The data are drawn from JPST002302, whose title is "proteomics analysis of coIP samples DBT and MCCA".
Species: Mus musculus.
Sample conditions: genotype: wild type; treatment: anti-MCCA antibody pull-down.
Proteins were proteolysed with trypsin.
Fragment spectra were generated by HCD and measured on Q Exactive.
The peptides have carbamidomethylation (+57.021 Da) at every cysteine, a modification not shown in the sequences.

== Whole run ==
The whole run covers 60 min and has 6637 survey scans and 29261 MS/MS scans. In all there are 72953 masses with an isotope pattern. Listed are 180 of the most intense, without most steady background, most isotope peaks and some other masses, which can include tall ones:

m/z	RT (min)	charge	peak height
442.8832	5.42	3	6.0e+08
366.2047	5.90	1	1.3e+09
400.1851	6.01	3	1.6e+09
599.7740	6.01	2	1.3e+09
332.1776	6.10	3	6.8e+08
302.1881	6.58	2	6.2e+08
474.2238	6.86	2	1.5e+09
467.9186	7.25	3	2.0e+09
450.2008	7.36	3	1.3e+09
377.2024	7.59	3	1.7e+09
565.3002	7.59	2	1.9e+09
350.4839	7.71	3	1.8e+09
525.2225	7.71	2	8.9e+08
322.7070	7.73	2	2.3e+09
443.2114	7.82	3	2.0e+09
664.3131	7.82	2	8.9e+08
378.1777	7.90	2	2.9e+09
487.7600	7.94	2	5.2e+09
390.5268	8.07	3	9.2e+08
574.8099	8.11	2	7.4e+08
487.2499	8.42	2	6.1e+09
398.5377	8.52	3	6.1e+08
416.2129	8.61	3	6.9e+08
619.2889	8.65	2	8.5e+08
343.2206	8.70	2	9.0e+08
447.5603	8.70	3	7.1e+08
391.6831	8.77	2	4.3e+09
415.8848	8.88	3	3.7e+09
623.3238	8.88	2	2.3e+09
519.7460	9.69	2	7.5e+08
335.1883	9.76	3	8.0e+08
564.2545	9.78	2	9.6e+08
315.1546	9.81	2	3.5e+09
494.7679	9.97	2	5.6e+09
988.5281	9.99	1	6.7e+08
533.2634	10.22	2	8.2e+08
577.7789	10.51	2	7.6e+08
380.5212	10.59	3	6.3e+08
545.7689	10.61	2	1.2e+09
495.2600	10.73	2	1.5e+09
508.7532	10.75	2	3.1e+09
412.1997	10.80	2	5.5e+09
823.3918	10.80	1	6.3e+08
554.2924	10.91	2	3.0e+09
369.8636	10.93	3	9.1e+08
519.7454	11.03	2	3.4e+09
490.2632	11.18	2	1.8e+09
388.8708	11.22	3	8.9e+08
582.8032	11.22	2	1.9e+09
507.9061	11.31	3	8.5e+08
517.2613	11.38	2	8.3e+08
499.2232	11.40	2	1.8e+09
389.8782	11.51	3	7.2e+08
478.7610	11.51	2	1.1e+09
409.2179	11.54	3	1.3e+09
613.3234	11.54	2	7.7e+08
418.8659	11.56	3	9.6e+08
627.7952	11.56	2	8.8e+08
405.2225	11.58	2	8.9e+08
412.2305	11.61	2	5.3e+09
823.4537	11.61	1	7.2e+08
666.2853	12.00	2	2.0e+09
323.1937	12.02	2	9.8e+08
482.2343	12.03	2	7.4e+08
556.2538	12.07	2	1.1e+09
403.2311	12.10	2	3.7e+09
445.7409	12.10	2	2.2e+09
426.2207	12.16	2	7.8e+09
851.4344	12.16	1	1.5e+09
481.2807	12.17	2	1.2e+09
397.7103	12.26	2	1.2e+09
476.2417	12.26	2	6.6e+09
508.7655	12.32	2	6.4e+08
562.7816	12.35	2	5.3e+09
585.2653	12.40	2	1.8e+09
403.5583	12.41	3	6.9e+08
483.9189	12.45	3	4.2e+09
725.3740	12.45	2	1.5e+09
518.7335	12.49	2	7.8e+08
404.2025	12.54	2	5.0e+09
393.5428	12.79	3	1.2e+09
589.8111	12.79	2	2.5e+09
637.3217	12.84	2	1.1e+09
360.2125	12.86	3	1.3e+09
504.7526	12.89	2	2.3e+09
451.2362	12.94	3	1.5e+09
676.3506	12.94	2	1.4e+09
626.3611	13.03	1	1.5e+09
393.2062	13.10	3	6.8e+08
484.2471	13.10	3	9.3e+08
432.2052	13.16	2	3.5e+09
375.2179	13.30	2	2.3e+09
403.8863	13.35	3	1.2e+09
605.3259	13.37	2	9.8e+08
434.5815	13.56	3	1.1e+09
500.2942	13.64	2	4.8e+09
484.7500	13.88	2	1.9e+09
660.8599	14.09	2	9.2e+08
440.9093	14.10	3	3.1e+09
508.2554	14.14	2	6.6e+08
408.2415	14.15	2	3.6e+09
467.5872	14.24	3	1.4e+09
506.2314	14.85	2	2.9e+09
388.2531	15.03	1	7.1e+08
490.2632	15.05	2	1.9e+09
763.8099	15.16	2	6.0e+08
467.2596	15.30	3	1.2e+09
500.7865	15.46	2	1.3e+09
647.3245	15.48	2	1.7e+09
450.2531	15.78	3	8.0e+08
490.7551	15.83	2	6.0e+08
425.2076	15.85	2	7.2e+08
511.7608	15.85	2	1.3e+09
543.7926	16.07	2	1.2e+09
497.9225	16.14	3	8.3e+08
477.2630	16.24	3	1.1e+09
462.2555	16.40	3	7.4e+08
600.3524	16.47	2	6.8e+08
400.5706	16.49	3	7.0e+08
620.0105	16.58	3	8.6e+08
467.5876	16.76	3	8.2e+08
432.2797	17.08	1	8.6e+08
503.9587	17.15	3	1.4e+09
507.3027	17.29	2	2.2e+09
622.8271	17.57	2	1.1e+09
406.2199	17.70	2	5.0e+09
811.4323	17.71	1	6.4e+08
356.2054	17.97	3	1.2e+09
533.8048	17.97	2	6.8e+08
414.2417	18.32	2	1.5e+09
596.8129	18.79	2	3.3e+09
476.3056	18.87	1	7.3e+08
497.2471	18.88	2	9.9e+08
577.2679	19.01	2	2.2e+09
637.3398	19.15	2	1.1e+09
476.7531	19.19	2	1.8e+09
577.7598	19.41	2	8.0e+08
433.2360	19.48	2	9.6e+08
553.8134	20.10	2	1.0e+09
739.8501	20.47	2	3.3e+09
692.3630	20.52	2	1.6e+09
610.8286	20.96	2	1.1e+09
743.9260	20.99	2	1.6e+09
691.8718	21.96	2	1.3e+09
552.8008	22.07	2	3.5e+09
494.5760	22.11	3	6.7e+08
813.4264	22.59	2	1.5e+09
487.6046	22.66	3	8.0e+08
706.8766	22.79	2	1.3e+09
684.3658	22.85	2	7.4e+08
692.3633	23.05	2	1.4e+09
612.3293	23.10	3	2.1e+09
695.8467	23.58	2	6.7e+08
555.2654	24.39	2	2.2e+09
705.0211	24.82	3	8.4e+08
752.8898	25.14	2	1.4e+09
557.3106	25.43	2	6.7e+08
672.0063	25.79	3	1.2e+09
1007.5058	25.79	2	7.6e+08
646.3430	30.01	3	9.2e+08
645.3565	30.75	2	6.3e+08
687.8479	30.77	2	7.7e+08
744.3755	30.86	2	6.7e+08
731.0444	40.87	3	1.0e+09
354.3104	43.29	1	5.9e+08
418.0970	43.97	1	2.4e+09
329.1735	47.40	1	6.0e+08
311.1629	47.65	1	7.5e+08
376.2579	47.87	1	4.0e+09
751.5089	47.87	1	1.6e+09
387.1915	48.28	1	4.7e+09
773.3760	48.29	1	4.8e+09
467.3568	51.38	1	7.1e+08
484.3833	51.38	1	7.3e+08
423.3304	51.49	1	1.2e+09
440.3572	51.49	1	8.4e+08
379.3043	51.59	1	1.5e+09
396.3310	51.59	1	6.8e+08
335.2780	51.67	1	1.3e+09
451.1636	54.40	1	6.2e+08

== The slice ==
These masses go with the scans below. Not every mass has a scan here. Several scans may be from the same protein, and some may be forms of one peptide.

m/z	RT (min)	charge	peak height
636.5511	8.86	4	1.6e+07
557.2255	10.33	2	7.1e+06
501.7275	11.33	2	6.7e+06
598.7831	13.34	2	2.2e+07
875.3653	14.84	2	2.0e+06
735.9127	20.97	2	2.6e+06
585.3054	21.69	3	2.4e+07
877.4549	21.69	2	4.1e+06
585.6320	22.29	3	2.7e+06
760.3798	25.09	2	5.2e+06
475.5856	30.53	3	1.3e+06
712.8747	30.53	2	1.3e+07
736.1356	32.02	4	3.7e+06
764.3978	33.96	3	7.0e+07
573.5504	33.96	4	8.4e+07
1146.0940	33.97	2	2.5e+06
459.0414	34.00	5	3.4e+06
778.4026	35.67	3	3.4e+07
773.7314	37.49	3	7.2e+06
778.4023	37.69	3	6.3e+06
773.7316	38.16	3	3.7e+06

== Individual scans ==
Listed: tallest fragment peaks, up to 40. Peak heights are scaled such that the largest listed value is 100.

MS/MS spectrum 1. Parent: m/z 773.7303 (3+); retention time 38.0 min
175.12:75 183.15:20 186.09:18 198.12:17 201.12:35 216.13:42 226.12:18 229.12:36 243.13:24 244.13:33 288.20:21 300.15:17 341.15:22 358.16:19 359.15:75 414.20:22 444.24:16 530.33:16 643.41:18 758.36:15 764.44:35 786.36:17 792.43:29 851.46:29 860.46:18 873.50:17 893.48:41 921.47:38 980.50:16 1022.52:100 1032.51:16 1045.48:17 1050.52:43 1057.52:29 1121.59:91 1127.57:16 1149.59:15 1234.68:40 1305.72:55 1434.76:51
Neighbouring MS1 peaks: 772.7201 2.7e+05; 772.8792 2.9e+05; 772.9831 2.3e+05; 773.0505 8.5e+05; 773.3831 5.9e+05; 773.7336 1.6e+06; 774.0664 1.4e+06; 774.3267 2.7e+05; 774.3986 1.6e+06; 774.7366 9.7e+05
Labelled peaks:
175.12 y(1) +R
764.44 y(6)
893.48 y(7) +E
1022.52 y(8) +E
1121.59 y(9) +V
1234.68 y(10) +L
1305.72 y(11) +A
1434.76 y(12) +E
244.13 b(2) +K(fo)S
359.15 b(3) +D
786.36 b(7)
226.12 b(2)-H2O
341.15 b(3)-H2O
216.13 a(2)
758.36 a(7)
186.09 internal-AN
201.12 internal-DL-CO
229.12 internal-DL
243.13 internal-LE
300.15 internal-VEA
358.16 internal-DLE
414.20 internal-EANV
Leading candidate: K(fo)SDLEANVEALVEESNFLKR (likely); alternatively (fo)-KSDLEANVEALVEESNFLKR (long shot)
Too few site-determining ions to place the modification firmly.

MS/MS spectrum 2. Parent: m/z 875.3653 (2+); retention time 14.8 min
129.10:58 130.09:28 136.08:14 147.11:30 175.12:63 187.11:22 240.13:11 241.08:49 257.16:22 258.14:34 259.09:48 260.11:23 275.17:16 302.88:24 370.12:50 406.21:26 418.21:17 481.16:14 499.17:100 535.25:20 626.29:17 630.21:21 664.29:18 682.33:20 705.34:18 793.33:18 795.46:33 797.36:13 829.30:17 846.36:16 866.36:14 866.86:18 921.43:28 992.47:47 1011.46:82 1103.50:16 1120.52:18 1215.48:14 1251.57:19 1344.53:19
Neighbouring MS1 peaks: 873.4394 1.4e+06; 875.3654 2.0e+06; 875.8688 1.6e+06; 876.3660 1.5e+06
Labelled peaks:
147.11 y(1) +K
275.17 y(2) +Q
406.21 y(3) +M
535.25 y(4) +E
664.29 y(5) +E
793.33 y(6) +E
921.43 y(7) +K
992.47 y(8) +A
1120.52 y(9) +Q
1251.57 y(10) +M
626.29 y(10) 2+
241.08 b(2) +(pyro)-QE
370.12 b(3) +E
499.17 b(4) +E
630.21 b(5) +M
829.30 b(7) +QA
1215.48 b(10) +KEE
1344.53 b(11) +E
129.10 y(1)-H2O
130.09 y(1)-NH3
257.16 y(2)-H2O
258.14 y(2)-NH3
1103.50 y(9)-NH3
481.16 b(4)-H2O
866.36 parent-H2O 2+
866.86 parent-NH3 2+
259.09 internal-EE
260.11 internal-MQ
Leading candidate: (pyro)-QEEEMQAKEEEMQK (near certain)
Protein: Myosin-11 (Myh11, O08638)

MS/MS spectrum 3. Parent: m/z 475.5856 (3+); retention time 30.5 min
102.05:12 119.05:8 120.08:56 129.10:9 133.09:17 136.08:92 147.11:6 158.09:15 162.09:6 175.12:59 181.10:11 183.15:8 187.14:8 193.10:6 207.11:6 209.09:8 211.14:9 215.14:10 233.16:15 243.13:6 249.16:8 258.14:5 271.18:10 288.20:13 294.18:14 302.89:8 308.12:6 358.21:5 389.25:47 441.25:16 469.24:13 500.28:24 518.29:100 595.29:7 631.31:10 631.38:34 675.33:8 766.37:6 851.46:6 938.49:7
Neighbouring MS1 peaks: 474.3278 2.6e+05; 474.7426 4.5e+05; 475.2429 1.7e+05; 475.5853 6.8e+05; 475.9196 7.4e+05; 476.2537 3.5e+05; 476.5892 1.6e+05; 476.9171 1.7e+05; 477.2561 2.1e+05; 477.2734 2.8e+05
Labelled peaks:
175.12 y(1) +R
288.20 y(2) +L
389.25 y(3) +T
518.29 y(4) +E
631.38 y(5) +I
851.46 y(7) +GY
938.49 y(8) +S
631.31 b(6)
158.09 y(1)-NH3
271.18 y(2)-NH3
500.28 y(4)-H2O
209.09 b(2)-H2O
469.24 b(4)-H2O
102.05 a(1)
183.15 internal-PL-CO
187.14 internal-TL-CO
211.14 internal-PL
215.14 internal-TL
243.13 internal-IE
308.12 internal-SGY
358.21 internal-PLF
120.08 Imm-F
136.08 Imm-Y
Leading candidate: EPLFSGYIETLR (near certain)

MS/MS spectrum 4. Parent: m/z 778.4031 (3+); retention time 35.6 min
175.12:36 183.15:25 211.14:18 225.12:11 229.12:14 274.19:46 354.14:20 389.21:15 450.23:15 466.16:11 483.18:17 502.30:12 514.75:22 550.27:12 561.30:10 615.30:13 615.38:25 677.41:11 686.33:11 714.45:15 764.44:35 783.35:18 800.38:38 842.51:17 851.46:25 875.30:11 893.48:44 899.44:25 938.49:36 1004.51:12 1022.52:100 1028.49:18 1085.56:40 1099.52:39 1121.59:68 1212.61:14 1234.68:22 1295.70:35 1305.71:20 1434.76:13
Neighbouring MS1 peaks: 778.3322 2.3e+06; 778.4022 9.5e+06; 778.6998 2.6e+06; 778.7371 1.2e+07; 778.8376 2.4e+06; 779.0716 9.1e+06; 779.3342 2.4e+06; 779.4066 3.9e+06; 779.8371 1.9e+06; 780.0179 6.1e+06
Labelled peaks:
175.12 y(1) +R
677.41 y(5)
764.44 y(6) +S
893.48 y(7) +E
1022.52 y(8) +E
1121.59 y(9) +V
561.30 y(9) 2+
1234.68 y(10) +L
1305.71 y(11) +A
1434.76 y(12) +E
615.30 b(5)
686.33 b(6) +A
800.38 b(7) +N
899.44 b(8) +V
450.23 b(8) 2+
1028.49 b(9) +E
514.75 b(9) 2+
1099.52 b(10) +A
550.27 b(10) 2+
1212.61 b(11) +L
1004.51 y(8)-H2O
783.35 b(7)-NH3
229.12 internal-DL
Leading candidate: (ac)-KSDLEANVEALVEESNFLKR (likely)

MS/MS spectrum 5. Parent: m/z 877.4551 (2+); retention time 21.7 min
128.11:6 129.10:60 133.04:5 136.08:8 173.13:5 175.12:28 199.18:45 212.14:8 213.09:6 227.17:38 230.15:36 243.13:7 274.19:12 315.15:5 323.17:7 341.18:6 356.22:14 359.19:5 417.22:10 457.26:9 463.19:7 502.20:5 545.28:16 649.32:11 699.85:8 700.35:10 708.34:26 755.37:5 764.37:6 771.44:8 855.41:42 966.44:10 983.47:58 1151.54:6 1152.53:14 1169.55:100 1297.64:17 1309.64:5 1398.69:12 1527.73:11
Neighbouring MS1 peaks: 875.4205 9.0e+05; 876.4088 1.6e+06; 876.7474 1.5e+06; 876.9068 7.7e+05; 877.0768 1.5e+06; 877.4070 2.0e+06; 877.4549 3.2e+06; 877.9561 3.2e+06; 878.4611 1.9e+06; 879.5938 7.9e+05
Labelled peaks:
175.12 y(1) +R
417.22 y(3) +NQ
545.28 y(4) +Q
708.34 y(5) +Y
855.41 y(6) +F
983.47 y(7) +Q
1169.55 y(8) +W
1297.64 y(9) +K
649.32 y(9) 2+
1398.69 y(10) +T
699.85 y(10) 2+
1527.73 y(11) +E
764.37 y(11) 2+
227.17 b(2) +LL
356.22 b(3) +E
457.26 b(4) +T
771.44 b(6) +KW
966.44 y(7)-NH3
755.37 y(11)-H2O 2+
199.18 a(2)
212.14 internal-TK-H2O
230.15 internal-TK
243.13 internal-LE
315.15 internal-WQ
341.18 internal-ETK-H2O
359.19 internal-ETK
136.08 Imm-Y
700.35 y(10) 2+ isotope
Leading candidate: LLETKWQFYQNQR (near certain)

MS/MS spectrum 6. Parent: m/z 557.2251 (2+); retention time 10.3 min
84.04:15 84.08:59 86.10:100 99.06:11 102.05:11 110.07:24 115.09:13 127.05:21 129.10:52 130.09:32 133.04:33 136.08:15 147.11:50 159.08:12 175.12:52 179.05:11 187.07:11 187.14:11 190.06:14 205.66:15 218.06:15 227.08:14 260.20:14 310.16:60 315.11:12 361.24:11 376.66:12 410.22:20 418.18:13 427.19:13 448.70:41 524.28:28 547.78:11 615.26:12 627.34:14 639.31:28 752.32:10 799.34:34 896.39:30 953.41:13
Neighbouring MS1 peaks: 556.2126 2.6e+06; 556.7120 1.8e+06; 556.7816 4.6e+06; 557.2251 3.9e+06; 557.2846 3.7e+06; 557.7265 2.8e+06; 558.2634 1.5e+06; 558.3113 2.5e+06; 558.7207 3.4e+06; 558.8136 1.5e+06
Labelled peaks:
175.12 y(1) +R
524.28 y(4) +SYV
639.31 y(5) +N(deam)
799.34 y(6) +C
896.39 y(7) +P
448.70 y(7) 2+
953.41 y(8) +G
218.06 b(2) +CG
315.11 b(3) +P
133.04 a(1)
190.06 a(2)
136.08 Imm-Y
Leading candidate: CGPCN(deam)SYVR (near certain)

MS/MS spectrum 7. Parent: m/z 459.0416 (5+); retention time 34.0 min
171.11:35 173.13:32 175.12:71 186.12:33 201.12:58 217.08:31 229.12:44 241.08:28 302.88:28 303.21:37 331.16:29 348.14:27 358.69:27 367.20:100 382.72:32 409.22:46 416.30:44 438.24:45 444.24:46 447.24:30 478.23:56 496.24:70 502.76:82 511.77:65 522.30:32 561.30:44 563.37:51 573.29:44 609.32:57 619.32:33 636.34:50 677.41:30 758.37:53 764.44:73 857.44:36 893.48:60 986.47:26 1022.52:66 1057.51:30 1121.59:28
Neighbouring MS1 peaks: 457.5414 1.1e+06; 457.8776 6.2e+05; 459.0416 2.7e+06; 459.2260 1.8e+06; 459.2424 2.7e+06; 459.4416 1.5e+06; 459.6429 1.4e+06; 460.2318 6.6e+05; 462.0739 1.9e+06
Labelled peaks:
175.12 y(1) +R
303.21 y(2) +K
416.30 y(3) +L
563.37 y(4) +F
677.41 y(5) +N
764.44 y(6) +S
382.72 y(6) 2+
893.48 y(7) +E
447.24 y(7) 2+
1022.52 y(8) +E
511.77 y(8) 2+
1121.59 y(9) +V
561.30 y(9) 2+
331.16 b(3) +KSD
444.24 b(4) +L
573.29 b(5) +E
758.37 b(7) +AN
857.44 b(8) +V
986.47 b(9) +E
1057.51 b(10) +A
438.24 y(7)-H2O 2+
502.76 y(8)-H2O 2+
609.32 y(10)-NH3 2+
201.12 internal-DL-CO
217.08 internal-ES
229.12 internal-DL
Leading candidate: KSDLEANVEALVEESNFLKR (near certain)

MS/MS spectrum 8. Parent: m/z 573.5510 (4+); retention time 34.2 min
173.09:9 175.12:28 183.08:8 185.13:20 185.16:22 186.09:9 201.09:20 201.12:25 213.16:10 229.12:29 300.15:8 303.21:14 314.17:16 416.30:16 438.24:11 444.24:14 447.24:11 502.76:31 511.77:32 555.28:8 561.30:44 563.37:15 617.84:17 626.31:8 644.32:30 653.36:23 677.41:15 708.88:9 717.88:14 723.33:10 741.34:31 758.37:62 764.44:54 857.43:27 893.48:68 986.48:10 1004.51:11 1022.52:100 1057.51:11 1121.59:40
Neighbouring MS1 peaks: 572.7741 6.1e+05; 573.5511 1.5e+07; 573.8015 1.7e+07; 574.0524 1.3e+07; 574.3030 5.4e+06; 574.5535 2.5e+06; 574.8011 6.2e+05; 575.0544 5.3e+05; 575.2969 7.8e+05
The same neutral mass as scan 7, at another charge and at about the same time. The peaks in common include scan 7's y(5), y(6), y(7), y(7) 2+, y(8), y(8) 2+, y(9) and y(9) 2+.
Labelled peaks:
175.12 y(1) +R
303.21 y(2) +K
416.30 y(3) +L
563.37 y(4) +F
677.41 y(5) +N
764.44 y(6) +S
893.48 y(7) +E
447.24 y(7) 2+
1022.52 y(8) +E
511.77 y(8) 2+
1121.59 y(9) +V
561.30 y(9) 2+
617.84 y(10) 2+ +L
653.36 y(11) 2+ +A
717.88 y(12) 2+ +E
444.24 b(4)
644.32 b(6) +EA
758.37 b(7) +N
857.43 b(8) +V
986.48 b(9) +E
1057.51 b(10) +A
438.24 y(7)-H2O 2+
1004.51 y(8)-H2O
502.76 y(8)-H2O 2+
708.88 y(12)-H2O 2+
555.28 b(5)-H2O
626.31 b(6)-H2O
741.34 b(7)-NH3
173.09 internal-EA-CO
183.08 internal-EA-H2O
185.13 internal-AL
185.16 internal-LV-CO
186.09 internal-AN
201.09 internal-EA
201.12 internal-DL-CO
213.16 internal-LV
229.12 internal-DL
300.15 internal-VEA
314.17 internal-LEA
Leading candidate: KSDLEANVEALVEESNFLKR (near certain)

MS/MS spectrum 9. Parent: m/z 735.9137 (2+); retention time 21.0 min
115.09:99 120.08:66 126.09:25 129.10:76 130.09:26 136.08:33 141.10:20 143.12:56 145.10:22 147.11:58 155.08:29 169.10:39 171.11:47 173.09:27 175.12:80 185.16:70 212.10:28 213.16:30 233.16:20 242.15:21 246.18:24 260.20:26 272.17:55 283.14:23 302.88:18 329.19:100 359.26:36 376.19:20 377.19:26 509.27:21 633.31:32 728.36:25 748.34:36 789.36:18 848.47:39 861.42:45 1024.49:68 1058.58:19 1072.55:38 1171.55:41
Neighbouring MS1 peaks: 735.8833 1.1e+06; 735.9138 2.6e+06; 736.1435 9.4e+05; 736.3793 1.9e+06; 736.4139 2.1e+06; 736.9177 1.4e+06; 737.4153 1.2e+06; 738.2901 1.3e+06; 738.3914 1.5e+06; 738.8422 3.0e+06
Labelled peaks:
147.11 y(1) +K
1072.55 y(9)
213.16 b(2) +VL
129.10 y(1)-H2O
130.09 y(1)-NH3
185.16 a(2)
Leading candidate: VLGKPKQEELNSK via the M+1 peak (long shot)

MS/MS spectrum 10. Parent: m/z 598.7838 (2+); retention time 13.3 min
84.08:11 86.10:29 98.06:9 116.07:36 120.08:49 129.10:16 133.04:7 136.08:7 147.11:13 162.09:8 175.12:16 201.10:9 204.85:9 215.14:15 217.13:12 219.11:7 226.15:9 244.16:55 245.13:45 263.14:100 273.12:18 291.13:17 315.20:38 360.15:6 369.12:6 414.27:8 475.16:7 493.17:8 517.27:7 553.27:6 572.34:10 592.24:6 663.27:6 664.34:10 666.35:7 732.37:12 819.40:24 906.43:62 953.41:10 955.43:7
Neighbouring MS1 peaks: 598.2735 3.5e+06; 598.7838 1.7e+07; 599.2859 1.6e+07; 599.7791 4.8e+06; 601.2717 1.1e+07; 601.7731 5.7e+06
Labelled peaks:
147.11 y(1) +K
244.16 y(2) +P
315.20 y(3) +A
414.27 y(4) +V
572.34 y(6) +SA
732.37 y(7) +C
819.40 y(8) +S
906.43 y(9) +S
291.13 b(2) +(ac)-TF
129.10 y(1)-H2O
226.15 y(2)-H2O
273.12 b(2)-H2O
360.15 b(3)-H2O
116.07 a(1)
263.14 a(2)
84.08 Imm-K-NH3
120.08 Imm-F
133.04 Imm-C(cam)
Leading candidate: (ac)-TFSSCSAVAPK (very likely)

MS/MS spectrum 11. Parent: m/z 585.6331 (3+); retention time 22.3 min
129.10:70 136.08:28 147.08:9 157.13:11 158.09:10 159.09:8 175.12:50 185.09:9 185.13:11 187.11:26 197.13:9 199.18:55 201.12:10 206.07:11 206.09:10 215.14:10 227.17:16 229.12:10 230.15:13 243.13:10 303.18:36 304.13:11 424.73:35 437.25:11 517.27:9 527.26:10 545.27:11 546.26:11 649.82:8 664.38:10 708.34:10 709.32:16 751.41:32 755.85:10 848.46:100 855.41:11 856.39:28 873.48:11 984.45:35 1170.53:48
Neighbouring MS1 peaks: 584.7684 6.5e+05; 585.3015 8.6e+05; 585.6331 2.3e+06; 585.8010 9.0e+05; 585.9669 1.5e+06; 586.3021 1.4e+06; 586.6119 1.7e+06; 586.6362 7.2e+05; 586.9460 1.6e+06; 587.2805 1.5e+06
Relative to scan 5, the neutral mass is about 0.98 Da heavier. The peaks in common include scan 5's b(2) and y(1). Shifted by that mass: that scan's y(4) to 546.26, y(5) to 709.32, y(6) to 856.39, y(7) to 984.45, y(8) to 1170.53.
Labelled peaks:
175.12 y(1) +R
303.18 y(2) +Q
546.26 y(4) +QN(deam)
709.32 y(5) +Y
856.39 y(6) +F
984.45 y(7) +Q
1170.53 y(8) +W
649.82 y(9) 2+ +K
227.17 b(2) +LL
158.09 y(1)-NH3
755.85 y(11)-H2O 2+
199.18 a(2)
215.14 internal-LE-CO
230.15 internal-TK
243.13 internal-LE
545.27 internal-ETKW
136.08 Imm-Y
159.09 Imm-W
Leading candidate: LLETKWQFYQN(deam)QR (very likely)

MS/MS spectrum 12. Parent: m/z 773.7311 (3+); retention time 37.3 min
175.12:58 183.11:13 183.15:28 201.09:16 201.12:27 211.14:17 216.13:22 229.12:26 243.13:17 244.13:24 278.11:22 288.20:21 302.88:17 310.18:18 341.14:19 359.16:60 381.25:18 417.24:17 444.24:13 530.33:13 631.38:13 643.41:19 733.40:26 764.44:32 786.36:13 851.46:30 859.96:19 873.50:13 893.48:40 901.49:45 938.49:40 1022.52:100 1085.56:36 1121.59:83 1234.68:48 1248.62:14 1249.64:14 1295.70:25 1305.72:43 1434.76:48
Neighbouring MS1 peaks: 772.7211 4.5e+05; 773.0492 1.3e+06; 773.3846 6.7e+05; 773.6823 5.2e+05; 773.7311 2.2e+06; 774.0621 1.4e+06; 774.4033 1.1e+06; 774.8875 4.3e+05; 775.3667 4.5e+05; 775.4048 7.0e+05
Relative to scan 8, the neutral mass is about 28.00 Da heavier. Shared peaks include that scan's y(1), y(6), y(7), y(8) and y(9). Moved by the same mass: that scan's b(7) to 786.36.
Labelled peaks:
175.12 y(1) +R
764.44 y(6)
893.48 y(7) +E
1022.52 y(8) +E
1121.59 y(9) +V
1234.68 y(10) +L
1305.72 y(11) +A
1434.76 y(12) +E
859.96 y(15) 2+ +ANV
244.13 b(2) +K(fo)S
359.16 b(3) +D
786.36 b(7)
341.14 b(3)-H2O
216.13 a(2)
201.09 internal-EA
201.12 internal-DL-CO
229.12 internal-DL
243.13 internal-LE
Leading candidate: K(fo)SDLEANVEALVEESNFLKR (likely); alternatively (fo)-KSDLEANVEALVEESNFLKR (long shot)
Too few site-determining ions to place the modification firmly.

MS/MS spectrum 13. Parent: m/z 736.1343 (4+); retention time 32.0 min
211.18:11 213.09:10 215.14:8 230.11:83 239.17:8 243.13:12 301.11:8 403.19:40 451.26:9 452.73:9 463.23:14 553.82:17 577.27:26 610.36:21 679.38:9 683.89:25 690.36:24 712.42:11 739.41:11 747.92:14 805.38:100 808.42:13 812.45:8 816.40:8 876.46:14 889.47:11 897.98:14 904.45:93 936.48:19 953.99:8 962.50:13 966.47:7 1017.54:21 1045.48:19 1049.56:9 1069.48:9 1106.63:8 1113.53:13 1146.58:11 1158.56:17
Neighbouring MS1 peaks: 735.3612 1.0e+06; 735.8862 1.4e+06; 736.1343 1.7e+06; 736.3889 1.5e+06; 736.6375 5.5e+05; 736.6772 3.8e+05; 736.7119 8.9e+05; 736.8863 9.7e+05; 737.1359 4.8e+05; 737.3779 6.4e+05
Labelled peaks:
1106.63 y(10)
553.82 y(10) 2+
610.36 y(11) 2+ +I
683.89 y(12) 2+ +F
747.92 y(13) 2+ +Q
812.45 y(14) 2+ +E
897.98 y(16) 2+ +GN
962.50 y(17) 2+ +E
739.41 y(13)-NH3 2+
889.47 y(16)-NH3 2+
953.99 y(17)-NH3 2+
Leading candidate: (fo)-LGEHNINVLEGNEQFIDAANIIKHPK (long shot)
Protein: trypsin (Try10, Q792Z1), if the peptide is right

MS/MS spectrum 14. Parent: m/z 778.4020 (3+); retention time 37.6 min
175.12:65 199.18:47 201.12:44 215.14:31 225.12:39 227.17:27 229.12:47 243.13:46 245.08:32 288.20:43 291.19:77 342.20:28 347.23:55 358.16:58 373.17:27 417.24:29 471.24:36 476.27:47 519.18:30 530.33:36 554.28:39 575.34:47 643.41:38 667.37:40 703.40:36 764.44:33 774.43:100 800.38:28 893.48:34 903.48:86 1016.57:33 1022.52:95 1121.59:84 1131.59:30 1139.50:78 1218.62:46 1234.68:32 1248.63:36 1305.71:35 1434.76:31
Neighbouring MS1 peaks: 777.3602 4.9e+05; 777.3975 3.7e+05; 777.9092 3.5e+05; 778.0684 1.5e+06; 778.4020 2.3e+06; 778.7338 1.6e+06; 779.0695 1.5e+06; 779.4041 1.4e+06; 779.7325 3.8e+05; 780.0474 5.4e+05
Labelled peaks:
347.23 y(3) +SLK
476.27 y(4) +E
575.34 y(5) +V
703.40 y(6) +Q
774.43 y(7) +A
903.48 y(8) +E
1016.57 y(9) +L
1131.59 y(10) +D
1218.62 y(11) +S
227.17 b(2) +IL
342.20 b(3) +D
471.24 b(4) +E
667.37 b(6)-H2O
199.18 a(2)
358.16 internal-LDE
Leading candidate: ILDELTLCRSDLEAQVESLK via the M+1 peak (toss-up); alternatively (ac)-KSDLEANVEALVEESNFLKR (long shot)
Different peptides fit this precursor.

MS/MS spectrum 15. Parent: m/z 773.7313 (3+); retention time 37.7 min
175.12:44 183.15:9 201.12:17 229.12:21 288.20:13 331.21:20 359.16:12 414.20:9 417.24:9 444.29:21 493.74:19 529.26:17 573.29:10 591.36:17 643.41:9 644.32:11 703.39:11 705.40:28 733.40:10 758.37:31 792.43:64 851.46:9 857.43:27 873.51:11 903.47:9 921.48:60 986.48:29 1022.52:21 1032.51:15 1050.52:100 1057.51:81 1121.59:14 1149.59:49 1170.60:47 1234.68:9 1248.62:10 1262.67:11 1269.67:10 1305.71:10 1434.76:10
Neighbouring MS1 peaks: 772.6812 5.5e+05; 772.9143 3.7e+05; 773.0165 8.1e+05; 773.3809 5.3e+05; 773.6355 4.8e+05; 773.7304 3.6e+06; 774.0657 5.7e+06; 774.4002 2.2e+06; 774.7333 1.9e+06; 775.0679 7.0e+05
Compared with scan 8, the neutral mass is about 28.00 Da heavier. The peaks in common include scan 8's b(6), b(7), b(8), b(9), b(10) and y(1). Moved by the same mass: that scan's y(2) to 331.21, y(3) to 444.29, y(4) to 591.36, y(5) to 705.40, y(6) to 792.43.
Labelled peaks:
175.12 y(1) +R
331.21 y(2) +K(fo)
444.29 y(3) +L
591.36 y(4) +F
705.40 y(5) +N
792.43 y(6) +S
921.48 y(7) +E
1050.52 y(8) +E
1149.59 y(9) +V
1262.67 y(10) +L
573.29 b(5)
644.32 b(6) +A
758.37 b(7) +N
857.43 b(8) +V
986.48 b(9) +E
493.74 b(9) 2+
1057.51 b(10) +A
529.26 b(10) 2+
1170.60 b(11) +L
1269.67 b(12) +V
903.47 y(7)-H2O
1032.51 y(8)-H2O
201.12 internal-DL-CO
229.12 internal-DL
414.20 internal-EANV
Leading candidate: KSDLEANVEALVEESNFLK(fo)R (very likely)

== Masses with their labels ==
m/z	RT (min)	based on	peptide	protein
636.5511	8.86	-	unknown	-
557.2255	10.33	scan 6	CGPCN(deam)SYVR	-
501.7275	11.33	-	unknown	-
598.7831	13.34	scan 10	(ac)-TFSSCSAVAPK	-
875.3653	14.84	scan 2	(pyro)-QEEEMQAKEEEMQK	Myh11
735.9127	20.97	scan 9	VLGKPKQEELNSK via the M+1 peak (only a guess)	-
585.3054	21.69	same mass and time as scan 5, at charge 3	LLETKWQFYQNQR	-
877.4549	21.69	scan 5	LLETKWQFYQNQR	-
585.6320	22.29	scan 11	LLETKWQFYQN(deam)QR	-
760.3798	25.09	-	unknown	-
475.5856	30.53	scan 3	EPLFSGYIETLR	-
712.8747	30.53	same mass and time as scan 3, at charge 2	EPLFSGYIETLR	-
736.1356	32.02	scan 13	(fo)-LGEHNINVLEGNEQFIDAANIIKHPK (only a guess)	Try10, if the peptide is right
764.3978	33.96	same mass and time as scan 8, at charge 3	KSDLEANVEALVEESNFLKR	-
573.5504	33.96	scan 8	KSDLEANVEALVEESNFLKR	-
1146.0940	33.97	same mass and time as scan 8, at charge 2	KSDLEANVEALVEESNFLKR	-
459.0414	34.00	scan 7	KSDLEANVEALVEESNFLKR	-
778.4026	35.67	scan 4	(ac)-KSDLEANVEALVEESNFLKR (uncertain)	-
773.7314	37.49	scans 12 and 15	KSDLEANVEALVEESNFLK(fo)R	-
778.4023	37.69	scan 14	ILDELTLCRSDLEAQVESLK via the M+1 peak (uncertain)	-
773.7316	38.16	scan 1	K(fo)SDLEANVEALVEESNFLKR (site uncertain)	-